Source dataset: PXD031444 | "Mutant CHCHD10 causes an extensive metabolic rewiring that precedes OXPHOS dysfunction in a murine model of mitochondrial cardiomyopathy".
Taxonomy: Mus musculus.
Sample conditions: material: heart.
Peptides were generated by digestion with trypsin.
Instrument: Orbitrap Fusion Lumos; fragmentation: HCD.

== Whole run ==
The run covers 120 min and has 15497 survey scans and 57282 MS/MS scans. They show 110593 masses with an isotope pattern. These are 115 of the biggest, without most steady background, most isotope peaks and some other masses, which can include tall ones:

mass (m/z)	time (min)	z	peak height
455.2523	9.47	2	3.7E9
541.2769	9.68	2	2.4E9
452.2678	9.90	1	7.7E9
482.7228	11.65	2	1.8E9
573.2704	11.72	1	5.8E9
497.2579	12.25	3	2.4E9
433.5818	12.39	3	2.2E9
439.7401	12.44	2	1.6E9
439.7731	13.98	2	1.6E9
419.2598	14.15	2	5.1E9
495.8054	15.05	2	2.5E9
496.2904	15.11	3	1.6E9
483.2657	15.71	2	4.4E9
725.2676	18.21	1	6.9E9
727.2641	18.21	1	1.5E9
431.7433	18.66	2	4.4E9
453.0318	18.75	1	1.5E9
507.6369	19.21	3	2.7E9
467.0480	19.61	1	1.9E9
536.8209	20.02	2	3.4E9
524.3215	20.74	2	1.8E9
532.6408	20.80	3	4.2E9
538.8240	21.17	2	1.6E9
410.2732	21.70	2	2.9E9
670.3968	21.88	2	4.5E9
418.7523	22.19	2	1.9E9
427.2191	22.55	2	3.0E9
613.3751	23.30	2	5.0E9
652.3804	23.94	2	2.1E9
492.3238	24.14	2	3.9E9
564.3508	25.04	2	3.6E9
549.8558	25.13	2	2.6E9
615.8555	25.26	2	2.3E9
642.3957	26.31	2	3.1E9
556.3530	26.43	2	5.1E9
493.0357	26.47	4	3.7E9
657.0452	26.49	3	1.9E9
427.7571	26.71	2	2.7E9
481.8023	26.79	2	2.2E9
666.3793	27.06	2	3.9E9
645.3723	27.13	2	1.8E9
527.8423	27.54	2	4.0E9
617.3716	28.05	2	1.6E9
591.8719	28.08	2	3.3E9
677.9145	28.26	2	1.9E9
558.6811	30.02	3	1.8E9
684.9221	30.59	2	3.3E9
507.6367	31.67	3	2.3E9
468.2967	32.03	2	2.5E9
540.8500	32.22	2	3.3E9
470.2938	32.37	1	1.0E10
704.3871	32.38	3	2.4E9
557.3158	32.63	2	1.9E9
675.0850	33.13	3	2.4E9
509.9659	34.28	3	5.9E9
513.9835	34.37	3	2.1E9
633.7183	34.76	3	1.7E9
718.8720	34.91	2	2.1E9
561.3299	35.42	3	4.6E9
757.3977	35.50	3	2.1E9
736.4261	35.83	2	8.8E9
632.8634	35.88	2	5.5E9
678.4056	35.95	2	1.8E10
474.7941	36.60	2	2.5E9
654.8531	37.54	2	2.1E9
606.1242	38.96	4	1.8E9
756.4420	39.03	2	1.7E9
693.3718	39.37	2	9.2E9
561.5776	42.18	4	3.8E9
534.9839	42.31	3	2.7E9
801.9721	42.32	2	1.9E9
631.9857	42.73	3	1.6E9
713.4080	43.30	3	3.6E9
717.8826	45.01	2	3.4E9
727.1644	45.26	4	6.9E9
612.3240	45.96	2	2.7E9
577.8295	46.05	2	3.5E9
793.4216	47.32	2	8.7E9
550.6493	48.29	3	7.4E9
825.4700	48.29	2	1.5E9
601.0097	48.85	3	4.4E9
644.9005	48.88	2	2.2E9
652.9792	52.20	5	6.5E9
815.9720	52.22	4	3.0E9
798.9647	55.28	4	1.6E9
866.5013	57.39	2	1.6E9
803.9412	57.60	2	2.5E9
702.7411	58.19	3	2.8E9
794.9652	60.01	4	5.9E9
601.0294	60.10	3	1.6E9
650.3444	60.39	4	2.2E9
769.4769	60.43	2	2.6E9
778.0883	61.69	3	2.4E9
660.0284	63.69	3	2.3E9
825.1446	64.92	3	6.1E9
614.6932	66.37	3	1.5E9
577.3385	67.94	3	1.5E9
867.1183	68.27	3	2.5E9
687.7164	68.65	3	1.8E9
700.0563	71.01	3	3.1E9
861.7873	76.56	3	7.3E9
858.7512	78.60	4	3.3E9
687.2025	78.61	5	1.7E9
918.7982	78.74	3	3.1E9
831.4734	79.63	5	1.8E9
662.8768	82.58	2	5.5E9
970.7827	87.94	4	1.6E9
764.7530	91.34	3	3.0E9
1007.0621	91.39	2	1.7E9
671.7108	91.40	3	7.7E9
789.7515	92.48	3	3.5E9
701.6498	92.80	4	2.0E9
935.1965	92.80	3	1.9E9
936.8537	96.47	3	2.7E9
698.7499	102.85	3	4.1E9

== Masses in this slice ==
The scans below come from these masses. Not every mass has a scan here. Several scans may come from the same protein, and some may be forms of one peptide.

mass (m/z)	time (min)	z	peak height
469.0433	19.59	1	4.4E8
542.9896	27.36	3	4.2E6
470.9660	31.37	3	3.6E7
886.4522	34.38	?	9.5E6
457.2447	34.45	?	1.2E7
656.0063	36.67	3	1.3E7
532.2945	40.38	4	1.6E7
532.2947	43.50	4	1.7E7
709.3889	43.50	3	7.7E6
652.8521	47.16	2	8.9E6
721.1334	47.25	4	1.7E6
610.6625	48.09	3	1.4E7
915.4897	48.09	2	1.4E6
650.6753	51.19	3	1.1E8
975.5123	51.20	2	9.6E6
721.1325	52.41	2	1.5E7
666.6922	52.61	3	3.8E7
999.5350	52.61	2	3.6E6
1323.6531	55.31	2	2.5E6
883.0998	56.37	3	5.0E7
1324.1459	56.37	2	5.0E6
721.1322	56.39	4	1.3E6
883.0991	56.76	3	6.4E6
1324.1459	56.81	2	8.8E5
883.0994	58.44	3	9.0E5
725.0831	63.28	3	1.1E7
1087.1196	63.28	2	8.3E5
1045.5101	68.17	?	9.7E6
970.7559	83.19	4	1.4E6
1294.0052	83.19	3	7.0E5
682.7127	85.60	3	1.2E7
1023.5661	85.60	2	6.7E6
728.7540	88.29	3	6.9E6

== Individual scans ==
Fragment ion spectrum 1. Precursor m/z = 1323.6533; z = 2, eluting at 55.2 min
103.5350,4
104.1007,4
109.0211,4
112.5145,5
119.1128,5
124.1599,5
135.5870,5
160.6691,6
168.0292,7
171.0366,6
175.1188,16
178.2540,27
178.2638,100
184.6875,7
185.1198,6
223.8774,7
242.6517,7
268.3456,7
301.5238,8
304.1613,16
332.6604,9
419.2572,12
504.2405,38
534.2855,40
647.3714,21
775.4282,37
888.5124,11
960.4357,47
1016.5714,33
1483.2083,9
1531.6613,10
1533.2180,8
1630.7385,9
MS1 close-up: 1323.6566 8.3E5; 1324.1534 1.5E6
Assignment: (tmtpro)-NDLQLQVQAEQDNLNDAEER
How sure: 0.99
Protein: Myosin-6 (Myh6, Q02566)
Peak assignments: 175.1188 -> y1, 304.1613 -> y2, 419.2572 -> b1, 504.2405 -> y4, 534.2855 -> b2, 647.3714 -> b3, 775.4282 -> b4, 888.5124 -> b5, 960.4357 -> y8, 1016.5714 -> b6, 1531.6613 -> y13, 1630.7385 -> y14

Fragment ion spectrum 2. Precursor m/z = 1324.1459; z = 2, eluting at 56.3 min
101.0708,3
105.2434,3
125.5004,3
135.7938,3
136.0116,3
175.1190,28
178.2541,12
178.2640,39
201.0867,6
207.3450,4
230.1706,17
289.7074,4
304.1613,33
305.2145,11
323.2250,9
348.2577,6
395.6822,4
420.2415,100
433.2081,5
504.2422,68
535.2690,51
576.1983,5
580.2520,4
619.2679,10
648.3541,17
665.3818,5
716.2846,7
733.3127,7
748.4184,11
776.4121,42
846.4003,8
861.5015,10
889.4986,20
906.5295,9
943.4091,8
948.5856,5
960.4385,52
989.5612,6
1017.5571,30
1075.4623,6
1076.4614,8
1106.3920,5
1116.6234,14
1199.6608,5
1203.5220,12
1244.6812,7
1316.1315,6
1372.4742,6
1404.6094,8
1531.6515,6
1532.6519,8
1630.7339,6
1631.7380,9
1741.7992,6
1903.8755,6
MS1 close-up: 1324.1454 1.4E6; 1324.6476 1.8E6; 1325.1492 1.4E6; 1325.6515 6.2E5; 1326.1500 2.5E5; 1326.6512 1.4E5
Compared with scan 1, this peptide measures about 0.99 Da heavier. Recurring here: scan 1's y1, y2, y4, y8, y13 and y14. Moved by the same mass: that scan's b1 to 420.2415, b2 to 535.2690, b3 to 648.3541, b4 to 776.4121, b5 to 889.4986.
Assignment: (tmtpro)-N(deam)DLQLQVQAEQDNLNDAEER
How sure: 0.99
Protein: Myosin-6 (Myh6, Q02566)
Peak assignments: 101.0708 -> imm Q, 175.1190 -> y1, 201.0867 -> int. AE, 304.1613 -> y2, 305.2145 -> intact tag, 420.2415 -> b1, 433.2081 -> y3, 504.2422 -> y4, 535.2690 -> b2, 619.2679 -> y5, 648.3541 -> b3, 716.2846 -> y6-17, 733.3127 -> y6, 748.4184 -> a4, 776.4121 -> b4, 846.4003 -> y7, 861.5015 -> a5, 889.4986 -> b5, 943.4091 -> y8-17, 960.4385 -> y8, 989.5612 -> a6, 1017.5571 -> b6, 1075.4623 -> y9, 1076.4614 -> y9 isotope, 1116.6234 -> b7, 1203.5220 -> y10, 1244.6812 -> b8, 1531.6515 -> y13, 1532.6519 -> y13 isotope, 1630.7339 -> y14, 1631.7380 -> y14 isotope

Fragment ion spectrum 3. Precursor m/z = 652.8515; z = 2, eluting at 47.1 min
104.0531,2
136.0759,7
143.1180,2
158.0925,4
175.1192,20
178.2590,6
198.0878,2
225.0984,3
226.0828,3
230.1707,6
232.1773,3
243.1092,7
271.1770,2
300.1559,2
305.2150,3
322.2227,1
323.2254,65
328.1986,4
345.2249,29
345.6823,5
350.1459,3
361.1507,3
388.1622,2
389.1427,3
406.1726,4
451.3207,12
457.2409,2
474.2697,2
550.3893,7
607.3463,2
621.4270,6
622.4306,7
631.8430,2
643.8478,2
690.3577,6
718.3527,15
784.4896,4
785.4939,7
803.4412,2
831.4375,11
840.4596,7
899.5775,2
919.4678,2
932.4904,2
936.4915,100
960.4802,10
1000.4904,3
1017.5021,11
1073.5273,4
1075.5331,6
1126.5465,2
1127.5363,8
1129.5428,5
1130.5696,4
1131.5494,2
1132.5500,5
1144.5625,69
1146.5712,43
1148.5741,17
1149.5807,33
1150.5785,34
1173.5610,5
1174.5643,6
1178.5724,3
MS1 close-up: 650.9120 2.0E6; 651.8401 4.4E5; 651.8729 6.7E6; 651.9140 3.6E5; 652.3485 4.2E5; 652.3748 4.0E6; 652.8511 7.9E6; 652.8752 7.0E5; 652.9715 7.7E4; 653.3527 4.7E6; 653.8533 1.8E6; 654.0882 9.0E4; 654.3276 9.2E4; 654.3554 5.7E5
Assignment: (tmtpro)-C(cam)N(-nh3)GVLEGIR
How sure: 0.70
Protein: Myosin-6 (Myh6, Q02566) (or a close relative), if the peptide is right
Peak assignments: 158.0925 -> y1-17, 175.1192 -> y1, 271.1770 -> y2-17, 305.2150 -> intact tag, 328.1986 -> y3-17, 345.2249 -> y3, 457.2409 -> y4-17, 474.2697 -> y4, 643.8478 -> precursor-18^2, 690.3577 -> a4, 718.3527 -> b4, 803.4412 -> a5, 831.4375 -> b5, 840.4596 -> y8, 932.4904 -> a6, 960.4802 -> b6, 1017.5021 -> b7

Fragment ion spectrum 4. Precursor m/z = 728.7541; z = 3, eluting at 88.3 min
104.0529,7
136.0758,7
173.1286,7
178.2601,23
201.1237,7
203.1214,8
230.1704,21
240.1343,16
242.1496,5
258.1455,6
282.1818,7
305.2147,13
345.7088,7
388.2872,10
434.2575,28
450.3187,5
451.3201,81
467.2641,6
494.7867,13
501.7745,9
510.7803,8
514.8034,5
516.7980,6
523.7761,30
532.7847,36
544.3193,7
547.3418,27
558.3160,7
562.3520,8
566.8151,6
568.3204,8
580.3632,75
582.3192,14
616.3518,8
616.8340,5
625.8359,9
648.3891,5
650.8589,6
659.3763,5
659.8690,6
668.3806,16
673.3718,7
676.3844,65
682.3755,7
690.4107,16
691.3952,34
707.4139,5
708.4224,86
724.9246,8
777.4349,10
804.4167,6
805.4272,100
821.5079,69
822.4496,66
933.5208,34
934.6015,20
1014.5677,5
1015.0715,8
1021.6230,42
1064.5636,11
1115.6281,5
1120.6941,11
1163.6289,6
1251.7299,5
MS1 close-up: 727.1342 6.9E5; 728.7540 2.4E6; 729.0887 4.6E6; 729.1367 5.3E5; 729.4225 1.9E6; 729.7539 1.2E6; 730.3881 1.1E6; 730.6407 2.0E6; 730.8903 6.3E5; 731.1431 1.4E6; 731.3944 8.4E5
Assignment: ELEEK(tmtpro)MVSLLQEK(tmtpro)
How sure: 0.99
Protein: Myosin-6 (Myh6, Q02566) (or a close relative)
Peak assignments: 104.0529 -> imm M, 173.1286 -> int. SL-28, 201.1237 -> int. SL, 242.1496 -> int. LQ, 305.2147 -> intact tag, 345.7088 -> y3-18^2, 451.3201 -> y1, 467.2641 -> b5^2, 523.7761 -> b6-18^2, 532.7847 -> b6^2, 562.3520 -> y2-18, 580.3632 -> y2, 582.3192 -> b7^2, 616.8340 -> b8-18^2, 625.8359 -> b8^2, 673.3718 -> b9-18^2, 682.3755 -> b9^2, 690.4107 -> y3-18, 691.3952 -> y3-17, 708.4224 -> y3, 821.5079 -> y4, 933.5208 -> b5, 1021.6230 -> y6, 1064.5636 -> b6, 1120.6941 -> y7, 1163.6289 -> b7, 1251.7299 -> y8

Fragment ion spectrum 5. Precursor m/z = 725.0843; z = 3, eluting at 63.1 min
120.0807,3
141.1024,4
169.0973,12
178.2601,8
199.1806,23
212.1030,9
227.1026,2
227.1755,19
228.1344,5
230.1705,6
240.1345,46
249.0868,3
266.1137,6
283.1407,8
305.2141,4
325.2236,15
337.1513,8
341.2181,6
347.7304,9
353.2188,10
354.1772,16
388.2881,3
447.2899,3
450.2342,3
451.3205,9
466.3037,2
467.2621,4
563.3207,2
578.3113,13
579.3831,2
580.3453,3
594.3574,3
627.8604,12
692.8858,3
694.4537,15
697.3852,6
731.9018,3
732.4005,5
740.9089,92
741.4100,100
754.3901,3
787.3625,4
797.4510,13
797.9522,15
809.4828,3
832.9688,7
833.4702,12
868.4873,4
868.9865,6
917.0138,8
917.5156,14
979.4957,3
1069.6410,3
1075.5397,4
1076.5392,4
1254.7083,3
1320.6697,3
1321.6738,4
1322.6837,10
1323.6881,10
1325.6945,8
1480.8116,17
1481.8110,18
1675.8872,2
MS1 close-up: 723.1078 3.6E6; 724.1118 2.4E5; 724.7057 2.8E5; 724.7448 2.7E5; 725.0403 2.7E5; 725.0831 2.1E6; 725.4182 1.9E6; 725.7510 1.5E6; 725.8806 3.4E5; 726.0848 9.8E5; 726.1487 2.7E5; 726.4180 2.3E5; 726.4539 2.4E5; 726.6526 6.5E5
Assignment: ILNPAAIPEGQFIDSRK(tmtpro)
How sure: 0.99
Protein: Myosin-6 (Myh6, Q02566) (or a close relative)
Peak assignments: 120.0807 -> imm F, 199.1806 -> a2, 227.1755 -> b2, 240.1345 -> int. PAA, 283.1407 -> int. NPA, 305.2141 -> intact tag, 341.2181 -> b3, 347.7304 -> y3^2, 353.2188 -> int. PAAI, 354.1772 -> int. NPAA, 451.3205 -> y1, 563.3207 -> b6-17, 580.3453 -> b6, 627.8604 -> y8^2, 694.4537 -> y3, 731.9018 -> y10-18^2, 732.4005 -> y10-17^2, 740.9089 -> y10^2, 741.4100 -> y10^2 isotope, 797.4510 -> y11^2, 797.9522 -> y11^2 isotope, 809.4828 -> y4, 832.9688 -> y12^2, 833.4702 -> y12^2 isotope, 868.4873 -> y13^2, 868.9865 -> y13^2 isotope, 917.0138 -> y14^2, 917.5156 -> y14^2 isotope, 1069.6410 -> y6, 1254.7083 -> y8, 1480.8116 -> y10, 1481.8110 -> y10 isotope

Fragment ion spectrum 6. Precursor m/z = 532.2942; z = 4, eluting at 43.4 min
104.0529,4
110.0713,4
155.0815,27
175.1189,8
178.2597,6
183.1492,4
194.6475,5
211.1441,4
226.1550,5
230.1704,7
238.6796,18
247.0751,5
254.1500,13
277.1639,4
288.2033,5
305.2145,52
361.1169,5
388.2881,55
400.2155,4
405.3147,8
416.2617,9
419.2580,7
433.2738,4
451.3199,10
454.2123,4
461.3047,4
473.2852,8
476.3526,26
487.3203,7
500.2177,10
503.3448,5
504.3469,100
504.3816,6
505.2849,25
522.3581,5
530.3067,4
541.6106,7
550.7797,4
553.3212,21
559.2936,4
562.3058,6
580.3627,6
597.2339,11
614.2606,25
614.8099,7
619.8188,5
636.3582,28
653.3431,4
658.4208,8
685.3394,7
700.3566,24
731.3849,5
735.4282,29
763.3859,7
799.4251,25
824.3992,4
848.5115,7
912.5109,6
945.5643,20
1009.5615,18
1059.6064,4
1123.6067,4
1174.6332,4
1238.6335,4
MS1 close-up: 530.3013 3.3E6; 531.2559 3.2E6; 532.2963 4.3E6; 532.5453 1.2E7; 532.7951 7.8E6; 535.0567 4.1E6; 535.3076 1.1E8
Assignment: K(tmtpro)APGVMDNPLVM(ox)HQLR
How sure: 0.98
Protein: Myosin-6 (Myh6, Q02566)
Peak assignments: 104.0529 -> imm M, 110.0713 -> imm H, 155.0815 -> int. PG, 175.1189 -> y1, 183.1492 -> int. PL-28, 211.1441 -> int. PL, 247.0751 -> int. MD, 254.1500 -> int. PGV, 277.1639 -> y4^2, 288.2033 -> y2, 305.2145 -> intact tag, 361.1169 -> int. MDN, 400.2155 -> y6^2, 405.3147 -> a1, 416.2617 -> y3, 473.2852 -> y8-64^2, 476.3526 -> a2, 487.3203 -> b2-17, 500.2177 -> int. PGVMD, 504.3469 -> b2, 505.2849 -> y8^2, 530.3067 -> y9-64^2, 541.6106 -> y14^3, 553.3212 -> y4, 562.3058 -> y9^2, 614.2606 -> int. PGVMDN, 619.8188 -> y10^2, 636.3582 -> y5-64, 653.3431 -> y11-64^2, 658.4208 -> b4, 685.3394 -> y11^2, 700.3566 -> y5, 731.3849 -> y13-64^2, 735.4282 -> y6-64, 763.3859 -> y13^2, 799.4251 -> y6, 848.5115 -> y7-64, 912.5109 -> y7, 945.5643 -> y8-64, 1009.5615 -> y8, 1059.6064 -> y9-64, 1123.6067 -> y9, 1174.6332 -> y10-64, 1238.6335 -> y10

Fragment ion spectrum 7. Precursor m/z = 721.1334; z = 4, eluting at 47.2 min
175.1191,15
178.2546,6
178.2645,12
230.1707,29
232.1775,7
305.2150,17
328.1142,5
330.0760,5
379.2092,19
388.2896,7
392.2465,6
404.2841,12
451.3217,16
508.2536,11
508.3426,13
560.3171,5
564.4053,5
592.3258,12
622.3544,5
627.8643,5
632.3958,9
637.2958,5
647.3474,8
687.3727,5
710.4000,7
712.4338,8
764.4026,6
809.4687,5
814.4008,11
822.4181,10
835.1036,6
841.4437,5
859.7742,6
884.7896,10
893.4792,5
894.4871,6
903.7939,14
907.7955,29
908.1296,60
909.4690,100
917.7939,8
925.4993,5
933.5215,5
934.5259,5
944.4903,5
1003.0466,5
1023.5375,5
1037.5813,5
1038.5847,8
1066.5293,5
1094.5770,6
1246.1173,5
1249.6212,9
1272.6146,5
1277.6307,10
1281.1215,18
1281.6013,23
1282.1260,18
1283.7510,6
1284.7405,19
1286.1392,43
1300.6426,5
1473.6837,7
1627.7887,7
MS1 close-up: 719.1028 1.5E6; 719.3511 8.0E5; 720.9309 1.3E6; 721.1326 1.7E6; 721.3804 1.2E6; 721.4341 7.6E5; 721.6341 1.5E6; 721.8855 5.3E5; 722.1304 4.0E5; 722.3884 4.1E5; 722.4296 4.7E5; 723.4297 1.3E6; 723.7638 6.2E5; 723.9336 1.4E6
Assignment: (tmtpro)-SAETEK(tmtpro)E(-h2o)MANMK(tmtpro)EEFGR
How sure: 0.85
Protein: Myosin-6 (Myh6, Q02566)
Peak assignments: 175.1191 -> y1, 305.2150 -> intact tag, 379.2092 -> y3, 392.2465 -> b1, 508.2536 -> y4, 592.3258 -> b3, 627.8643 -> b6^2, 637.2958 -> y5, 687.3727 -> y12^3, 814.4008 -> y11^2, 822.4181 -> b5, 835.1036 -> b14^3, 841.4437 -> b10^2, 1627.7887 -> y11

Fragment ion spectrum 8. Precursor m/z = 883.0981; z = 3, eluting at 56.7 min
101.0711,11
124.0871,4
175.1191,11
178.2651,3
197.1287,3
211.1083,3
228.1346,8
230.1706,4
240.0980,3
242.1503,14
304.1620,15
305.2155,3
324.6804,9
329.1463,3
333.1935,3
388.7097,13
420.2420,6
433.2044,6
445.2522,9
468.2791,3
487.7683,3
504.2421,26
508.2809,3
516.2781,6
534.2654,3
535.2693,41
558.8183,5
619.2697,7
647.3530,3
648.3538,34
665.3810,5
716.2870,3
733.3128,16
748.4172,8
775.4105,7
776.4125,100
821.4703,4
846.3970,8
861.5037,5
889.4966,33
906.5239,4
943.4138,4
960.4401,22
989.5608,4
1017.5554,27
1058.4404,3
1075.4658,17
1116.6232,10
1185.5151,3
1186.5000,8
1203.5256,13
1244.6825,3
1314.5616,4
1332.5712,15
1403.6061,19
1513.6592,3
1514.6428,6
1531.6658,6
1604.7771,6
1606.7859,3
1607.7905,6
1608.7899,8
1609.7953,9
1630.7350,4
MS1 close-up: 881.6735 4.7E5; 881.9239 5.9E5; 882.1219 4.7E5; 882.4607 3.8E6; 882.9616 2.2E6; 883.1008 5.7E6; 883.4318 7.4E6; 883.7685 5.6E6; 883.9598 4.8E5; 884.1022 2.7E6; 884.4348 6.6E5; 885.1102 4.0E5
Same neutral mass as scan 2, in a different charge state and at about the same time. Recurring here: that scan's y5, y6, y7, y8, y9, y10, y13 and y14.
Assignment: (tmtpro)-N(deam)DLQLQVQAEQDNLNDAEER
How sure: 0.99
Protein: Myosin-6 (Myh6, Q02566)
Peak assignments: 101.0711 -> imm Q, 175.1191 -> y1, 228.1346 -> int. QV, 242.1503 -> int. LQ, 304.1620 -> y2, 305.2155 -> intact tag, 329.1463 -> int. QAE, 420.2420 -> b1, 433.2044 -> y3, 504.2421 -> y4, 535.2693 -> b2, 619.2697 -> y5, 648.3538 -> b3, 716.2870 -> y6-17, 733.3128 -> y6, 748.4172 -> a4, 776.4125 -> b4, 846.3970 -> y7, 861.5037 -> a5, 889.4966 -> b5, 943.4138 -> y8-17, 960.4401 -> y8, 989.5608 -> a6, 1017.5554 -> b6, 1058.4404 -> y9-17, 1075.4658 -> y9, 1116.6232 -> b7, 1185.5151 -> y10-18, 1186.5000 -> y10-17, 1203.5256 -> y10, 1244.6825 -> b8, 1314.5616 -> y11-18, 1332.5712 -> y11, 1403.6061 -> y12, 1513.6592 -> y13-18, 1514.6428 -> y13-17, 1531.6658 -> y13, 1630.7350 -> y14

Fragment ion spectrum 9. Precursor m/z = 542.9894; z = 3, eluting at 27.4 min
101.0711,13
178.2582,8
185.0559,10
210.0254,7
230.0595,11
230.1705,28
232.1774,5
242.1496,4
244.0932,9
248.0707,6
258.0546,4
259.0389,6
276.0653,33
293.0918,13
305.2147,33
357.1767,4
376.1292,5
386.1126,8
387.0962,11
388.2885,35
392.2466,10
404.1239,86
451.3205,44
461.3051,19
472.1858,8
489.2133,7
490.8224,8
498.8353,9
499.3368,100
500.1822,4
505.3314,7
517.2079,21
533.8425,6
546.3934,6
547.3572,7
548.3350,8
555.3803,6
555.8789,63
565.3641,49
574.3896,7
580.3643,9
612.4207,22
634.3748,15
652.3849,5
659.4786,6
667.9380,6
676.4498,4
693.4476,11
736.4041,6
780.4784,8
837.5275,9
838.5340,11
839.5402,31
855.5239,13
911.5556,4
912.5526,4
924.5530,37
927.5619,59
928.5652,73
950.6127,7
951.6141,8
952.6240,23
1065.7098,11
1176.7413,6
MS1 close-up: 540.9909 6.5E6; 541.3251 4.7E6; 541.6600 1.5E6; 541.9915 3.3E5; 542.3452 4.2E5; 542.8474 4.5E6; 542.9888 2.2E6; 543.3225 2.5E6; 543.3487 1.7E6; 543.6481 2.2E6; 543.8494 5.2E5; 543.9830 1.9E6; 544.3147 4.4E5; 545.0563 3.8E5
Assignment: C(cam)DQLIK(tmtpro)NK(tmtpro)
How sure: 0.99
Protein: Myosin-6 (Myh6, Q02566) (or a close relative)
Peak assignments: 101.0711 -> imm Q, 242.1496 -> int. QL, 244.0932 -> int. DQ, 248.0707 -> a2, 258.0546 -> b2-18, 276.0653 -> b2, 305.2147 -> intact tag, 357.1767 -> int. DQL, 376.1292 -> a3, 386.1126 -> b3-18, 387.0962 -> b3-17, 404.1239 -> b3, 451.3205 -> y1, 489.2133 -> a4, 490.8224 -> y3-17^2, 499.3368 -> y3^2, 500.1822 -> b4-17, 517.2079 -> b4, 546.3934 -> int. IK(tmtpro), 547.3572 -> y2-18, 548.3350 -> y2-17, 555.8789 -> y4^2, 565.3641 -> y2, 612.4207 -> y5^2, 659.4786 -> int. LIK(tmtpro), 667.9380 -> y6-17^2, 676.4498 -> y6^2

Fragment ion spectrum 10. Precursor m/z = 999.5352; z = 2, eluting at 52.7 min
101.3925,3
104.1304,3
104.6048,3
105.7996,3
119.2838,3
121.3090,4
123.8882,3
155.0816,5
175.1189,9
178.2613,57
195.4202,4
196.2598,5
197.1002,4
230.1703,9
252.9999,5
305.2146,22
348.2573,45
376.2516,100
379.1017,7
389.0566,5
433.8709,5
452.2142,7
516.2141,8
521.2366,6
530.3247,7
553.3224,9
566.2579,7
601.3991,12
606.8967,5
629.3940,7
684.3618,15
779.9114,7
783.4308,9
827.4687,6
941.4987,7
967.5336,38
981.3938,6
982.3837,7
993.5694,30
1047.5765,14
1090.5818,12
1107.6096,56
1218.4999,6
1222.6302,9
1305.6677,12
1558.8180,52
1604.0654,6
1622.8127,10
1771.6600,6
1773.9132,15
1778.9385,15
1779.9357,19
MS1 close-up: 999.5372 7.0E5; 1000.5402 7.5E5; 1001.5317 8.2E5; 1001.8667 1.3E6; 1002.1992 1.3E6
Relative to scan 6, the neutral mass is about 128.09 Da lighter. The peaks in common include that scan's y1 and y4. Moved by the same mass: scan 6's b2 to 376.2516 (b1 here), b4 to 530.3247 (b3 here).
Assignment: (tmtpro)-APGVM(ox)DNPLVMHQLR
How sure: 0.99
Protein: Myosin-6 (Myh6, Q02566)
Peak assignments: 155.0816 -> int. PG, 175.1189 -> y1, 305.2146 -> intact tag, 348.2573 -> a1, 376.2516 -> b1, 516.2141 -> int. PGVM(ox)D, 530.3247 -> b3, 553.3224 -> y4, 601.3991 -> a4, 629.3940 -> b4, 684.3618 -> y5, 783.4308 -> y6, 941.4987 -> b7-64, 967.5336 -> precursor-64^2, 993.5694 -> y8, 1090.5818 -> y9-17, 1107.6096 -> y9, 1222.6302 -> y10, 1305.6677 -> y11-64, 1558.8180 -> y14-64, 1622.8127 -> y14

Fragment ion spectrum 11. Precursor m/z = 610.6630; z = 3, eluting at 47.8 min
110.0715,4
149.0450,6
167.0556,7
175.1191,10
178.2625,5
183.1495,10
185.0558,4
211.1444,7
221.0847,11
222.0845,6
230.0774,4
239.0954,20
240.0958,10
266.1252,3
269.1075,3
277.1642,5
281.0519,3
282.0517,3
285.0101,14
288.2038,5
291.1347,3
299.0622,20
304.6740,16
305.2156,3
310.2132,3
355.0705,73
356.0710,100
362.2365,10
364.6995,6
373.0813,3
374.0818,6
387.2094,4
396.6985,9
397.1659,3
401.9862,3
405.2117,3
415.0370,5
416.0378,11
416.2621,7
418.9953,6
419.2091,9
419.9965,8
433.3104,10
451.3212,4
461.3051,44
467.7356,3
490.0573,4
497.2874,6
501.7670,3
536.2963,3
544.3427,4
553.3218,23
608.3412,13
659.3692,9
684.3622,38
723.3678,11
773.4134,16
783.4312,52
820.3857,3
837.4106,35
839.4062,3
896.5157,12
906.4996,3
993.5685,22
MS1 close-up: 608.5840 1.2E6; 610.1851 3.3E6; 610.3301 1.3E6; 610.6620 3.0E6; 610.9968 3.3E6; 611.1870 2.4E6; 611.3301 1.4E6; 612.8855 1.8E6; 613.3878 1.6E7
Compared with scan 10, the neutral mass is about 168.09 Da lighter. Recurring here: that scan's y1, y4, y5, y6 and y8. Shifted by that mass: that scan's b3 to 362.2365 (b1 here), b4 to 461.3051 (b2 here).
Assignment: (tmtpro)-GVM(ox)DNPLVMHQLR
How sure: 0.99
Protein: Myosin-6 (Myh6, Q02566) (or a close relative)
Peak assignments: 110.0715 -> imm H, 175.1191 -> y1, 183.1495 -> int. PL-28, 211.1444 -> int. PL, 230.0774 -> int. DN, 266.1252 -> int. HQ, 269.1075 -> int. MH, 277.1642 -> y4^2, 288.2038 -> y2, 305.2156 -> intact tag, 310.2132 -> int. PLV, 362.2365 -> b1, 397.1659 -> int. MHQ, 416.2621 -> y3, 433.3104 -> a2, 461.3051 -> b2, 497.2874 -> y8^2, 536.2963 -> y4-17, 544.3427 -> b3-64, 553.3218 -> y4, 608.3412 -> b3, 659.3692 -> b4-64, 684.3622 -> y5, 723.3678 -> b4, 773.4134 -> b5-64, 783.4312 -> y6, 820.3857 -> b5-17, 837.4106 -> b5, 896.5157 -> y7, 993.5685 -> y8

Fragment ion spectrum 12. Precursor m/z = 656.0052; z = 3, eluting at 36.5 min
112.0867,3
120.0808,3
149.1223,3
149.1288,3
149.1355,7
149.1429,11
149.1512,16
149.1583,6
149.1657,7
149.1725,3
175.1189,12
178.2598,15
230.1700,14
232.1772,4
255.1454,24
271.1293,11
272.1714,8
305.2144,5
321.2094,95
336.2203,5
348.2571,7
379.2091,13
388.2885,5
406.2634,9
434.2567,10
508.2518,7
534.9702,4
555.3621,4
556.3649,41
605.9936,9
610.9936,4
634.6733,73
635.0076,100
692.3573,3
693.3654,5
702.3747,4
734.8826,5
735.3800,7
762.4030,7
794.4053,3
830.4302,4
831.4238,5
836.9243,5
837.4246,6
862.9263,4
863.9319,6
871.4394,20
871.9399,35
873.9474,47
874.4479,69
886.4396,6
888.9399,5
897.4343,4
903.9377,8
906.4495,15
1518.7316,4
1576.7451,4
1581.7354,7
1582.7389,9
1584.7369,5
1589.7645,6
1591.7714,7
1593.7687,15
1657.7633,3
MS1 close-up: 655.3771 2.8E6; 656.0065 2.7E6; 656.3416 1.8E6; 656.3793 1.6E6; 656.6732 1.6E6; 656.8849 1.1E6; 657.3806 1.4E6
Relative to scan 7, the neutral mass is about 915.51 Da lighter. Shared peaks include that scan's y1, y3 and y4.
Assignment: (tmtpro)-EM(ox)ANMK(tmtpro)EEFGR
How sure: 0.80
Runners-up: (tmtpro)-EMANM(ox)K(tmtpro)EEFGR (0.10)
Same sequence; the site is what is uncertain.
Protein: Myosin-6 (Myh6, Q02566)
Peak assignments (top candidate): 112.0867 -> imm R-17, 120.0808 -> imm F, 175.1189 -> y1, 305.2144 -> intact tag, 379.2091 -> y3, 406.2634 -> a1, 434.2567 -> b1, 508.2518 -> y4, 634.6733 -> precursor-64^3, 635.0076 -> precursor-64^3 isotope, 693.3654 -> y9^2, 702.3747 -> b4-64, 794.4053 -> b8^2

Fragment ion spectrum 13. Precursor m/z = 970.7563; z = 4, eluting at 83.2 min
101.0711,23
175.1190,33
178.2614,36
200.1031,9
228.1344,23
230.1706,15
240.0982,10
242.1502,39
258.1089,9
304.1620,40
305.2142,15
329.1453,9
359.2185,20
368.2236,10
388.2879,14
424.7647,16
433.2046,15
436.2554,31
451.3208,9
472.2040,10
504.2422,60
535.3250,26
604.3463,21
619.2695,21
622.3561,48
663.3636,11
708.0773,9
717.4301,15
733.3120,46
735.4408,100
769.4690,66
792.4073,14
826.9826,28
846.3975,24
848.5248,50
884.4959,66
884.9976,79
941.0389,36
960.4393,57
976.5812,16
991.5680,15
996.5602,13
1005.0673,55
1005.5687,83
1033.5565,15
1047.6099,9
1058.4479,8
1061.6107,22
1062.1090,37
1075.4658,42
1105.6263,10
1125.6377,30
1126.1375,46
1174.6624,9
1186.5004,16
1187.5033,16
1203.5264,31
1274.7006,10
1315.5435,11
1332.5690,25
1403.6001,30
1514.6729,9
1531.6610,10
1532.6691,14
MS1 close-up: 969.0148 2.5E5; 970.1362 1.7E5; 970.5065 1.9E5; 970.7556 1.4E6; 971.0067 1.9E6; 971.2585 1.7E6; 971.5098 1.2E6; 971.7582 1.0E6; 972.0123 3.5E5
Compared with scan 2, the neutral mass is about 1232.72 Da heavier. Shared peaks include that scan's y4, y5, y6, y7, y8, y9, y10 and y13.
Assignment: (tmtpro)-MVSLLQEK(tmtpro)N(deam)DLQLQVQAEQDNLNDAEER
How sure: 0.99
Protein: Myosin-6 (Myh6, Q02566)
Peak assignments: 101.0711 -> imm Q, 175.1190 -> y1, 200.1031 -> int. QA, 228.1344 -> int. QV, 240.0982 -> int. QE-18, 242.1502 -> int. LQ, 258.1089 -> int. QE, 304.1620 -> y2, 305.2142 -> intact tag, 329.1453 -> int. QAE, 433.2046 -> y3, 436.2554 -> b1, 472.2040 -> int. N(deam)DLQ, 504.2422 -> y4, 535.3250 -> b2, 604.3463 -> b3-18, 619.2695 -> y5, 622.3561 -> b3, 663.3636 -> int. K(tmtpro)N(deam)D, 717.4301 -> b4-18, 733.3120 -> y6, 735.4408 -> b4, 769.4690 -> b8^2, 792.4073 -> int. EK(tmtpro)N(deam)D, 826.9826 -> b9^2, 846.3975 -> y7, 848.5248 -> b5, 884.4959 -> b10^2, 884.9976 -> b10^2 isotope, 941.0389 -> b11^2, 960.4393 -> y8, 976.5812 -> b6, 996.5602 -> b12-17^2, 1005.0673 -> b12^2, 1005.5687 -> b12^2 isotope, 1058.4479 -> y9-17, 1061.6107 -> b13^2, 1062.1090 -> b13^2 isotope, 1075.4658 -> y9, 1105.6263 -> b7, 1125.6377 -> b14^2, 1126.1375 -> b14^2 isotope, 1186.5004 -> y10-17, 1187.5033 -> y10-17 isotope, 1203.5264 -> y10, 1315.5435 -> y11-17, 1332.5690 -> y11, 1403.6001 -> y12, 1531.6610 -> y13, 1532.6691 -> y13 isotope

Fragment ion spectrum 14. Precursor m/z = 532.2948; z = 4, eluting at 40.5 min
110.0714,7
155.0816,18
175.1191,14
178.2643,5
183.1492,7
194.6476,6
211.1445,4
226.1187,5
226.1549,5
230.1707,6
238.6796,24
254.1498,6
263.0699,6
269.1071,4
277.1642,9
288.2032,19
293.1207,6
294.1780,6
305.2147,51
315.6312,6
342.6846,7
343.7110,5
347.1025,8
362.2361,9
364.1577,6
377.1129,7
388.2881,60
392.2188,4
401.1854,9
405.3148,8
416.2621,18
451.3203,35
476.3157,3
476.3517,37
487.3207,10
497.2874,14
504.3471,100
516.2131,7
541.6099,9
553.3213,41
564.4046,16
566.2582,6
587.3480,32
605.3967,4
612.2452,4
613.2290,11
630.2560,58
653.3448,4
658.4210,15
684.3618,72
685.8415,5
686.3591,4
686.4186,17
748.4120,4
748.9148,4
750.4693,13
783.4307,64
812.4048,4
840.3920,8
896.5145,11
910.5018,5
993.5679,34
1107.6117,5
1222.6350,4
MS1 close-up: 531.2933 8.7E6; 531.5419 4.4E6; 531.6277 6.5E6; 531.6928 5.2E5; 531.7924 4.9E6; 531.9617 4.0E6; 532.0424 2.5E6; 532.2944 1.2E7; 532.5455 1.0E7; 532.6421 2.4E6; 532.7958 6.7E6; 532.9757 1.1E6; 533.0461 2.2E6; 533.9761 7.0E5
Same precursor as scan 6, but 3 min earlier. A modification may sit on another residue here, which would move the fragments between the two sites. Shared peaks include scan 6's b2, b4, y1, y2, y3, y4, y4^2 and y14^3.
Assignment: K(tmtpro)APGVM(ox)DNPLVMHQLR
How sure: 0.90
Runners-up: (tmtpro)-KAPGVM(ox)DNPLVMHQLR (0.10)
Same sequence; the site is what is uncertain.
Protein: Myosin-6 (Myh6, Q02566)
Peak assignments (top candidate): 110.0714 -> imm H, 155.0816 -> int. PG, 175.1191 -> y1, 183.1492 -> int. PL-28, 211.1445 -> int. PL, 226.1187 -> int. APG, 254.1498 -> int. PGV, 263.0699 -> int. M(ox)D, 269.1071 -> int. MH, 277.1642 -> y4^2, 288.2032 -> y2, 305.2147 -> intact tag, 342.6846 -> y5^2, 377.1129 -> int. M(ox)DN, 392.2188 -> y6^2, 401.1854 -> int. PGVM(ox), 405.3148 -> a1, 416.2621 -> y3, 476.3517 -> a2, 487.3207 -> b2-17, 497.2874 -> y8^2, 504.3471 -> b2, 516.2131 -> int. PGVM(ox)D, 541.6099 -> y14^3, 553.3213 -> y4, 630.2560 -> int. PGVM(ox)DN, 658.4210 -> b4, 684.3618 -> y5, 783.4307 -> y6, 896.5145 -> y7, 993.5679 -> y8, 1107.6117 -> y9, 1222.6350 -> y10

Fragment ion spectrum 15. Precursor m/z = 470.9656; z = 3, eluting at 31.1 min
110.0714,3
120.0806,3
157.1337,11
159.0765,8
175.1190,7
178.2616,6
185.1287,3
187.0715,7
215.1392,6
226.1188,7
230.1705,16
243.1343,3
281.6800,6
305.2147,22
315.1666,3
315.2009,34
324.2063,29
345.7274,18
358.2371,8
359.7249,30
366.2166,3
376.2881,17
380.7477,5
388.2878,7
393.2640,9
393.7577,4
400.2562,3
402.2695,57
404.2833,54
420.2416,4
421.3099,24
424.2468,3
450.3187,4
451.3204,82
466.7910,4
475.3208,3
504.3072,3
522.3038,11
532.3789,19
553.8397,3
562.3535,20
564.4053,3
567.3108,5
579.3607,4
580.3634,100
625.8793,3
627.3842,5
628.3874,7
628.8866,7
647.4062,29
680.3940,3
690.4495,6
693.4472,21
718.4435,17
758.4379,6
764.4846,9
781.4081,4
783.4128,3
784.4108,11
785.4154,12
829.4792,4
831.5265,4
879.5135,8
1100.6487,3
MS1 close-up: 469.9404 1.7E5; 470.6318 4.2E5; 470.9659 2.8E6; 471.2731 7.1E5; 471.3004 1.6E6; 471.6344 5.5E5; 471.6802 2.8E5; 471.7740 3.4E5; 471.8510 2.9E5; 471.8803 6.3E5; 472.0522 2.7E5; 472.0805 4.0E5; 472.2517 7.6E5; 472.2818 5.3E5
Assignment: VK(tmtpro)DALEK(tmtpro)
How sure: 0.98
Protein: Myosin-6 (Myh6, Q02566) (or a close relative)
Peak assignments: 157.1337 -> int. AL-28, 159.0765 -> int. DA-28, 185.1287 -> int. AL, 187.0715 -> int. DA, 215.1392 -> int. LE-28, 243.1343 -> int. LE, 281.6800 -> y2-18^2, 305.2147 -> intact tag, 315.2009 -> b3-18^2, 324.2063 -> b3^2, 359.7249 -> b4^2, 451.3204 -> y1, 532.3789 -> b2, 562.3535 -> y2-18, 580.3634 -> y2, 647.4062 -> b3, 690.4495 -> a4, 693.4472 -> y3, 718.4435 -> b4, 764.4846 -> y4, 831.5265 -> b5, 879.5135 -> y5

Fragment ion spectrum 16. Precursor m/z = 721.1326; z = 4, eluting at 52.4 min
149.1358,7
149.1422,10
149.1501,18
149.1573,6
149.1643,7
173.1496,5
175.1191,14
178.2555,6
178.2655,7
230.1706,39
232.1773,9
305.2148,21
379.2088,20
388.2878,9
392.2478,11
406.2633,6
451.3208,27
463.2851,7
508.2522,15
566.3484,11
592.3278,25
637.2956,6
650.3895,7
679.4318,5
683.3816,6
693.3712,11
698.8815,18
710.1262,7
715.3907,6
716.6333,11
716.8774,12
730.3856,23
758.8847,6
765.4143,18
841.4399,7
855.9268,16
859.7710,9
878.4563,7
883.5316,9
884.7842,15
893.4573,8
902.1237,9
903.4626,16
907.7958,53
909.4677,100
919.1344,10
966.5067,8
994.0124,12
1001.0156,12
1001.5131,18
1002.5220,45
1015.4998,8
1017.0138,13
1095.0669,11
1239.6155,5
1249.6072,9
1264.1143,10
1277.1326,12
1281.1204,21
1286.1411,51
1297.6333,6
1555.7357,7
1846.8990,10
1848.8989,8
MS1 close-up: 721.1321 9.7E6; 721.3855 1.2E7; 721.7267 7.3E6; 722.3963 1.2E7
Assignment: (tmtpro)-SAETE(-h2o)K(tmtpro)EMANMK(tmtpro)EEFGR
How sure: 0.40
Runners-up: (tmtpro)-SAETEK(tmtpro)E(-h2o)MANMK(tmtpro)EEFGR (0.40); (tmtpro)-SAET(-h2o)EK(tmtpro)EMANMK(tmtpro)EEFGR (0.10)
Same sequence; the site is what is uncertain.
Protein: Myosin-6 (Myh6, Q02566)
Peak assignments (top candidate): 175.1191 -> y1, 305.2148 -> intact tag, 379.2088 -> y3, 392.2478 -> b1, 463.2851 -> b2, 508.2522 -> y4, 592.3278 -> b3, 637.2956 -> y5, 683.3816 -> b7^2, 693.3712 -> b4, 716.6333 -> precursor-18^4, 716.8774 -> precursor-17^4, 730.3856 -> y13^3, 758.8847 -> y10^2, 841.4399 -> b10^2, 1095.0669 -> y13^2

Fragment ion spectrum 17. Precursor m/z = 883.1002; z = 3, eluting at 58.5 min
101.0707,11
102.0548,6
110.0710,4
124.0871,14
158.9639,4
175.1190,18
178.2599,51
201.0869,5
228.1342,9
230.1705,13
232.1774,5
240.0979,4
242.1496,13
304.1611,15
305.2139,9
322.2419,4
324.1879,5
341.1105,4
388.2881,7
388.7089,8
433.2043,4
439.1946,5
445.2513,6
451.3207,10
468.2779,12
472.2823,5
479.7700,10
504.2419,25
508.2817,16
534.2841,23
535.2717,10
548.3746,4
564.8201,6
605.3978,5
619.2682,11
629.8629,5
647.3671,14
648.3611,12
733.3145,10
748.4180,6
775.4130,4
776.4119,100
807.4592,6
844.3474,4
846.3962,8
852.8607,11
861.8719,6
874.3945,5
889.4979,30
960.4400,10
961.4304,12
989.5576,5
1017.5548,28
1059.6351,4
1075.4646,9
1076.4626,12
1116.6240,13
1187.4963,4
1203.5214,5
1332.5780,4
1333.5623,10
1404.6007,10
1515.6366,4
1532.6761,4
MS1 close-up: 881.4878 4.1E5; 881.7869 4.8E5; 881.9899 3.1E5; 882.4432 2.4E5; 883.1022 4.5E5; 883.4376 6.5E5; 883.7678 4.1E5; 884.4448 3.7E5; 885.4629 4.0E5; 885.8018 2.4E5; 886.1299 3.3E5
Same neutral mass as scan 2, in a different charge state, but 2 min later. A modification may sit on another residue here, which would move the fragments between the two sites. The peaks in common include scan 2's y3, y4, y5, y6, y7, y8, y9 and y10.
Assignment: (tmtpro)-NDLQ(deam)LQVQAEQDNLNDAEER
How sure: 0.95
Protein: Myosin-6 (Myh6, Q02566)
Peak assignments: 101.0707 -> imm Q, 102.0548 -> imm E, 175.1190 -> y1, 201.0869 -> int. AE, 228.1342 -> int. QV, 242.1496 -> int. LQ, 304.1611 -> y2, 305.2139 -> intact tag, 433.2043 -> y3, 504.2419 -> y4, 534.2841 -> b2, 619.2682 -> y5, 647.3671 -> b3, 733.3145 -> y6, 748.4180 -> a4, 776.4119 -> b4, 846.3962 -> y7, 889.4979 -> b5, 960.4400 -> y8, 989.5576 -> a6, 1017.5548 -> b6, 1075.4646 -> y9, 1116.6240 -> b7, 1203.5214 -> y10, 1332.5780 -> y11

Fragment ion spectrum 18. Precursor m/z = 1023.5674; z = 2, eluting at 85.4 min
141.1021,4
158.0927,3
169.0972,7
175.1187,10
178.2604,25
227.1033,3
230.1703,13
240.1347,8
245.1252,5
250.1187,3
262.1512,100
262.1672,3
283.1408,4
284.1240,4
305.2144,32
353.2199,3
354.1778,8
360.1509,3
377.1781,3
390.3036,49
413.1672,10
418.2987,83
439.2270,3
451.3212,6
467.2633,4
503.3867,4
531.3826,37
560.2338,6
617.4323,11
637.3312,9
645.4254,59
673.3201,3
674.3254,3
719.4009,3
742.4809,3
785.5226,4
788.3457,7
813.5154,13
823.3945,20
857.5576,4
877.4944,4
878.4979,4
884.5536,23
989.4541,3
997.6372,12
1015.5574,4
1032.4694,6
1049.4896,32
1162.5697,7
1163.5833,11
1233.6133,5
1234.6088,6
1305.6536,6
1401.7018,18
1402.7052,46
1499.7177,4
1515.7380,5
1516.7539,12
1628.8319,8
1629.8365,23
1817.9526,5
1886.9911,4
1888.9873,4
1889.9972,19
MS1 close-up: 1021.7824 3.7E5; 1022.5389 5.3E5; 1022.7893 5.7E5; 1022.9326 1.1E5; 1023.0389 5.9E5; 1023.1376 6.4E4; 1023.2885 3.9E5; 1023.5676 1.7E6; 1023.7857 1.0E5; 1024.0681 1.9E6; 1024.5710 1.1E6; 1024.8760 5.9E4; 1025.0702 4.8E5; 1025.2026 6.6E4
Assignment: (tmtpro)-ILNPAAIPEGQ(deam)FIDSR
How sure: 0.98
Protein: Myosin-6 (Myh6, Q02566) (or a close relative)
Peak assignments: 141.1021 -> int. PA-28, 158.0927 -> y1-17, 169.0972 -> int. PA, 175.1187 -> y1, 227.1033 -> int. PE, 240.1347 -> int. PAA, 245.1252 -> y2-17, 262.1512 -> y2, 283.1408 -> int. NPA, 284.1240 -> int. PEG, 305.2144 -> intact tag, 353.2199 -> int. PAAI, 354.1778 -> int. NPAA, 360.1509 -> y3-17, 377.1781 -> y3, 390.3036 -> a1, 413.1672 -> int. PEGQ(deam), 418.2987 -> b1, 503.3867 -> a2, 531.3826 -> b2, 560.2338 -> int. PEGQ(deam)F, 617.4323 -> a3, 637.3312 -> y5, 645.4254 -> b3, 673.3201 -> int. PEGQ(deam)FI, 742.4809 -> b4, 785.5226 -> a5, 813.5154 -> b5, 823.3945 -> y7, 884.5536 -> b6, 997.6372 -> b7, 1032.4694 -> y9-17, 1049.4896 -> y9, 1162.5697 -> y10, 1233.6133 -> y11, 1234.6088 -> y11 isotope, 1401.7018 -> y13, 1515.7380 -> y14, 1628.8319 -> y15

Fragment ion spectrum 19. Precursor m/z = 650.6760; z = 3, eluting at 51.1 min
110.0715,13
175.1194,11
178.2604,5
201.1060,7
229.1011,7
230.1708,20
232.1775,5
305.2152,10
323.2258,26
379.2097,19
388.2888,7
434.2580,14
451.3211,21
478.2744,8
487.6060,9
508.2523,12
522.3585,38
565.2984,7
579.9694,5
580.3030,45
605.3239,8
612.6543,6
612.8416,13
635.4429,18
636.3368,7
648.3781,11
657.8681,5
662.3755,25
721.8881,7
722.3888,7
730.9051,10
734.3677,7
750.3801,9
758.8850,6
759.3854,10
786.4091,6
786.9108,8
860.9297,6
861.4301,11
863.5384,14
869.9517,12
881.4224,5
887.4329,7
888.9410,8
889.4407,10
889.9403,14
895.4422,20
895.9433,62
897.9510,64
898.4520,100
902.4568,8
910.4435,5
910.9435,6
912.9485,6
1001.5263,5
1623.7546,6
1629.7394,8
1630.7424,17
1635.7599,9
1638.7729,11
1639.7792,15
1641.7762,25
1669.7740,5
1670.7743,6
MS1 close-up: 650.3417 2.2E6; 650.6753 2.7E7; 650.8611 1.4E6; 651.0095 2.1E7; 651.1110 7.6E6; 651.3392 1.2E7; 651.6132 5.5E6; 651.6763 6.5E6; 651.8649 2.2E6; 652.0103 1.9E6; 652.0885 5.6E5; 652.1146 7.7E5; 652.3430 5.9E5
Relative to scan 7, this peptide measures about 931.50 Da lighter. Shared peaks include scan 7's y1, y3 and y4.
Assignment: (tmtpro)-EMANMK(tmtpro)EEFGR
How sure: 0.90
Protein: Myosin-6 (Myh6, Q02566)
Peak assignments: 175.1194 -> y1, 305.2152 -> intact tag, 379.2097 -> y3, 434.2580 -> b1, 508.2523 -> y4, 565.2984 -> b2, 636.3368 -> b3, 721.8881 -> b7^2, 722.3888 -> a4, 750.3801 -> b4, 758.8850 -> y10^2, 759.3854 -> y10^2 isotope, 786.4091 -> b8^2, 786.9108 -> b8^2 isotope, 881.4224 -> b5

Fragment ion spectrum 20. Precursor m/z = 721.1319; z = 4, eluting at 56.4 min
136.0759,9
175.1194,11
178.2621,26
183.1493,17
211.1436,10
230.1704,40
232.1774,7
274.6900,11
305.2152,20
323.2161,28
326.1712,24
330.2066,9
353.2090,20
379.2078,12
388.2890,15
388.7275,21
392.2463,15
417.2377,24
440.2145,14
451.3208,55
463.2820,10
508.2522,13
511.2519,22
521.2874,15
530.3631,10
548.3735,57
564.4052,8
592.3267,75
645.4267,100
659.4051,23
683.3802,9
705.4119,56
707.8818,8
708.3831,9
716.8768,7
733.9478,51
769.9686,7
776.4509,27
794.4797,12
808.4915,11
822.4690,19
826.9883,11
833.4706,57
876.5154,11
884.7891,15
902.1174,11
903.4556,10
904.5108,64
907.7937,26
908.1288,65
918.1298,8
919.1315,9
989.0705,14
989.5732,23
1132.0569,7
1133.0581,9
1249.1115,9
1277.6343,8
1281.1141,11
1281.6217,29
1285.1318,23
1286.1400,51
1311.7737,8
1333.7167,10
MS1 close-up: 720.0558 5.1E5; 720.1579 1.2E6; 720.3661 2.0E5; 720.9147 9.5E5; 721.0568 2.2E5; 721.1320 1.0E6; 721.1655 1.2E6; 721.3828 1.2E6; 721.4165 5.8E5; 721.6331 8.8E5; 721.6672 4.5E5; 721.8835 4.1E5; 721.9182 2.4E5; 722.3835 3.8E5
Assignment: (tmtpro)-SAET(-h2o)EK(tmtpro)EMANMK(tmtpro)EEFGR
How sure: 0.15
Runners-up: (tmtpro)-SAETE(-h2o)K(tmtpro)EMANMK(tmtpro)EEFGR (0.10); (tmtpro)-SAETEK(tmtpro)E(-h2o)MANMK(tmtpro)EEFGR (0.10)
Same sequence; the site is what is uncertain.
Protein: Myosin-6 (Myh6, Q02566), if the peptide is right
Peak assignments (top candidate): 175.1194 -> y1, 305.2152 -> intact tag, 379.2078 -> y3, 392.2463 -> b1, 463.2820 -> b2, 508.2522 -> y4, 592.3267 -> b3, 683.3802 -> b7^2, 716.8768 -> precursor-17^4

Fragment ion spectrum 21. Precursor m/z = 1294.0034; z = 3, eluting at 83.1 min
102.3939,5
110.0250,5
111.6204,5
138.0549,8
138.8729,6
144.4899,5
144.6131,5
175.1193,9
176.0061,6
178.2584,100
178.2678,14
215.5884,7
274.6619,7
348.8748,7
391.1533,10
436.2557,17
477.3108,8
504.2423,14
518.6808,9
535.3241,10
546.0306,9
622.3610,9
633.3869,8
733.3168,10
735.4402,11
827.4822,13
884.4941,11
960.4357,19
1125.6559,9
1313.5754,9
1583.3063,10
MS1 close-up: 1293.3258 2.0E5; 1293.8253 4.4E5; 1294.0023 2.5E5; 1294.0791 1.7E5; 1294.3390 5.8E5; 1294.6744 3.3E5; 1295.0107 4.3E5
Same neutral mass as scan 13, in a different charge state and at about the same time. The peaks in common include that scan's b2, b3, b4, b10^2, y1, y4, y6 and y8.
Assignment: (tmtpro)-MVSLLQEK(tmtpro)N(deam)DLQLQVQAEQDNLNDAEER
How sure: 0.60
Runners-up: (tmtpro)-MVSLLQ(deam)EK(tmtpro)NDLQLQVQAEQDNLNDAEER (0.20)
Protein: Myosin-6 (Myh6, Q02566), if the peptide is right
Peak assignments (top candidate): 175.1193 -> y1, 436.2557 -> b1, 504.2423 -> y4, 535.3241 -> b2, 622.3610 -> b3, 733.3168 -> y6, 735.4402 -> b4, 884.4941 -> b10^2, 960.4357 -> y8

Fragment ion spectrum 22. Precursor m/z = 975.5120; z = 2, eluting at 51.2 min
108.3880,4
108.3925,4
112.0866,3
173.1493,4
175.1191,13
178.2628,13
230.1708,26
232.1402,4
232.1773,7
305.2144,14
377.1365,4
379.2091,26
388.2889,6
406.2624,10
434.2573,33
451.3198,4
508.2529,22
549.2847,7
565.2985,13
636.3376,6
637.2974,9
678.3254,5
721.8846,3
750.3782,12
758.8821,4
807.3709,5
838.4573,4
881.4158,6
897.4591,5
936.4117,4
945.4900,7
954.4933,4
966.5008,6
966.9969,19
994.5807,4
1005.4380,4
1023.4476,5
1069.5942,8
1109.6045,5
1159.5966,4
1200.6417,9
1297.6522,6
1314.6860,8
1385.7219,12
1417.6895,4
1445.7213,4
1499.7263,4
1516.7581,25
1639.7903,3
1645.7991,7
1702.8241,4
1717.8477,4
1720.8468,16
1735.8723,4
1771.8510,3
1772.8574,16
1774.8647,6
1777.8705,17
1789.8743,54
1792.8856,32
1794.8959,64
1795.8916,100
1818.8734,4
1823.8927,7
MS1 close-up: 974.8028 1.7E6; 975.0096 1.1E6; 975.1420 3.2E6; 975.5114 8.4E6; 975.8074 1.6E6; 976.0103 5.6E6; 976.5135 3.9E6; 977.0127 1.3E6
Same neutral mass as scan 19, in a different charge state and at about the same time. Shared peaks include that scan's b3, b4, b5, b7^2, y1, y3, y4 and y10^2.
Assignment: (tmtpro)-EMANMK(tmtpro)EEFGR
How sure: 0.99
Protein: Myosin-6 (Myh6, Q02566)
Peak assignments: 112.0866 -> imm R-17, 175.1191 -> y1, 232.1402 -> y2, 305.2144 -> intact tag, 379.2091 -> y3, 406.2624 -> a1, 434.2573 -> b1, 508.2529 -> y4, 565.2985 -> b2, 636.3376 -> b3, 637.2974 -> y5, 721.8846 -> b7^2, 750.3782 -> b4, 758.8821 -> y10^2, 881.4158 -> b5, 966.5008 -> precursor-18^2, 966.9969 -> precursor-17^2, 1069.5942 -> y6, 1200.6417 -> y7, 1297.6522 -> y8-17, 1314.6860 -> y8, 1385.7219 -> y9, 1499.7263 -> y10-17, 1516.7581 -> y10
Likely co-fragmented peptide: (tmtpro)-EDEEESLNEVGYDDIGGC(cam)RK(tmtpro), charge 3, m/z 974.81; its peaks: 451.3198 -> y1, 549.2847 -> b2, 678.3254 -> b3, 807.3709 -> b4, 936.4117 -> b5, 994.5807 -> y6, 1023.4476 -> b6, 1109.6045 -> y7

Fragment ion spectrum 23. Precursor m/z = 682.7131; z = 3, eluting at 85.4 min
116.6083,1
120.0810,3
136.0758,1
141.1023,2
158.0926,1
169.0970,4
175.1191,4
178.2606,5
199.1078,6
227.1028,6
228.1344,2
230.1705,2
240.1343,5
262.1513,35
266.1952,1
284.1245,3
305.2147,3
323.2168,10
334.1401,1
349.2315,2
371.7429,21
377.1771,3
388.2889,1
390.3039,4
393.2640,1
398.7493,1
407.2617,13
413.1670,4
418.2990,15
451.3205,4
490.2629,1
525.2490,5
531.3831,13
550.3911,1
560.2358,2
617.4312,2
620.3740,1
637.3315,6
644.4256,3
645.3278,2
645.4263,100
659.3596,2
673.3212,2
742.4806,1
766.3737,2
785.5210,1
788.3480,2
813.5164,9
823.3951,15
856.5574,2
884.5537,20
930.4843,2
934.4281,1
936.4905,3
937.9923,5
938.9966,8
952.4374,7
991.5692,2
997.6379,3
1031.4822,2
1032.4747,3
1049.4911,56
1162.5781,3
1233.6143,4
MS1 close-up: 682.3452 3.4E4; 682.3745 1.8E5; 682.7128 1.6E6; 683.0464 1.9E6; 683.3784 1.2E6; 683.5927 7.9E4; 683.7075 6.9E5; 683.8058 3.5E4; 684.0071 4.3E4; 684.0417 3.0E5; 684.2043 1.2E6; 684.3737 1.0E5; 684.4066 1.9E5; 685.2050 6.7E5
Same neutral mass as scan 18, at another charge and at about the same time. Shared peaks include scan 18's y1, y2, y3, y5, y7, y9, y10 and y11.
Assignment: (tmtpro)-ILNPAAIPEGQ(deam)FIDSR
How sure: 0.99
Protein: Myosin-6 (Myh6, Q02566) (or a close relative)
Peak assignments: 120.0810 -> imm F, 141.1023 -> int. PA-28, 158.0926 -> y1-17, 169.0970 -> int. PA, 175.1191 -> y1, 199.1078 -> int. PE-28, 227.1028 -> int. PE, 228.1344 -> int. LN, 240.1343 -> int. PAA, 262.1513 -> y2, 284.1245 -> int. PEG, 305.2147 -> intact tag, 334.1401 -> int. GQ(deam)F, 377.1771 -> y3, 390.3039 -> a1, 413.1670 -> int. PEGQ(deam), 418.2990 -> b1, 490.2629 -> y4, 525.2490 -> y9^2, 531.3831 -> b2, 560.2358 -> int. PEGQ(deam)F, 617.4312 -> a3, 637.3315 -> y5, 645.4263 -> b3, 673.3212 -> int. PEGQ(deam)FI, 742.4806 -> b4, 766.3737 -> y6, 785.5210 -> a5, 813.5164 -> b5, 823.3951 -> y7, 856.5574 -> a6, 884.5537 -> b6, 934.4281 -> y8-18, 952.4374 -> y8, 997.6379 -> b7, 1031.4822 -> y9-18, 1049.4911 -> y9, 1162.5781 -> y10, 1233.6143 -> y11

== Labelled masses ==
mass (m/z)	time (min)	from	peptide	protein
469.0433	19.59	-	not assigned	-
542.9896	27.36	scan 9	C(cam)DQLIK(tmtpro)NK(tmtpro)	Myh6 (or a close relative)
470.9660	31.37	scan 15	VK(tmtpro)DALEK(tmtpro)	Myh6 (or a close relative)
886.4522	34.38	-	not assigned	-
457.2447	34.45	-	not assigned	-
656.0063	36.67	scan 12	(tmtpro)-EM(ox)ANMK(tmtpro)EEFGR (site uncertain)	Myh6
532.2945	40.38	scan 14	K(tmtpro)APGVM(ox)DNPLVMHQLR (site uncertain)	Myh6
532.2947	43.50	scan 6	K(tmtpro)APGVMDNPLVM(ox)HQLR	Myh6
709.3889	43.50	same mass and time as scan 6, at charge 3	K(tmtpro)APGVMDNPLVM(ox)HQLR	Myh6
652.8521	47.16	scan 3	(tmtpro)-C(cam)N(-nh3)GVLEGIR (uncertain)	Myh6 (or a close relative), if the peptide is right
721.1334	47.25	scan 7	(tmtpro)-SAETEK(tmtpro)E(-h2o)MANMK(tmtpro)EEFGR	Myh6
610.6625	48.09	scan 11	(tmtpro)-GVM(ox)DNPLVMHQLR	Myh6 (or a close relative)
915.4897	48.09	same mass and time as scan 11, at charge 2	(tmtpro)-GVM(ox)DNPLVMHQLR	Myh6 (or a close relative)
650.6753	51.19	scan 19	(tmtpro)-EMANMK(tmtpro)EEFGR	Myh6
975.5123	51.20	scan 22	(tmtpro)-EMANMK(tmtpro)EEFGR	Myh6
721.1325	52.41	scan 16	(tmtpro)-SAETE(-h2o)K(tmtpro)EMANMK(tmtpro)EEFGR (site uncertain)	Myh6
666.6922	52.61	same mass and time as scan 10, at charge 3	(tmtpro)-APGVM(ox)DNPLVMHQLR	Myh6
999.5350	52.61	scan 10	(tmtpro)-APGVM(ox)DNPLVMHQLR	Myh6
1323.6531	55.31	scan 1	(tmtpro)-NDLQLQVQAEQDNLNDAEER	Myh6
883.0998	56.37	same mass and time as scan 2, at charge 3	(tmtpro)-N(deam)DLQLQVQAEQDNLNDAEER	Myh6
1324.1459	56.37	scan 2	(tmtpro)-N(deam)DLQLQVQAEQDNLNDAEER	Myh6
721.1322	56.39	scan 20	(tmtpro)-SAET(-h2o)EK(tmtpro)EMANMK(tmtpro)EEFGR (only a guess)	Myh6, if the peptide is right
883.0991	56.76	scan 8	(tmtpro)-N(deam)DLQLQVQAEQDNLNDAEER	Myh6
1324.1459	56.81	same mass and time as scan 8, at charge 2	(tmtpro)-N(deam)DLQLQVQAEQDNLNDAEER	Myh6
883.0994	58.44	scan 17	(tmtpro)-NDLQ(deam)LQVQAEQDNLNDAEER	Myh6
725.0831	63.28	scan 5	ILNPAAIPEGQFIDSRK(tmtpro)	Myh6 (or a close relative)
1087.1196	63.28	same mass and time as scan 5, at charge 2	ILNPAAIPEGQFIDSRK(tmtpro)	Myh6 (or a close relative)
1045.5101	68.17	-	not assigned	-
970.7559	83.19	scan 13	(tmtpro)-MVSLLQEK(tmtpro)N(deam)DLQLQVQAEQDNLNDAEER	Myh6
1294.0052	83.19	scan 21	(tmtpro)-MVSLLQEK(tmtpro)N(deam)DLQLQVQAEQDNLNDAEER (uncertain)	Myh6, if the peptide is right
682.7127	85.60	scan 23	(tmtpro)-ILNPAAIPEGQ(deam)FIDSR	Myh6 (or a close relative)
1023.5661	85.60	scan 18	(tmtpro)-ILNPAAIPEGQ(deam)FIDSR	Myh6 (or a close relative)
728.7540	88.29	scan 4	ELEEK(tmtpro)MVSLLQEK(tmtpro)	Myh6 (or a close relative)

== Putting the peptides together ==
- Scans 1, 2, 4, 5, 6, 7, 8, 9, 10, 11, 12, 13, 14, 15, 16, 17, 18, 19, 22 and 23: 12 peptides of Myosin-6 (Myh6, Q02566). These scans cover residues 681-696, 726-742, 844-867 and 874-914 of its 1938 residues. 6 of the peptides could also come from a close relative. Scans 3, 20 and 21 may belong here too.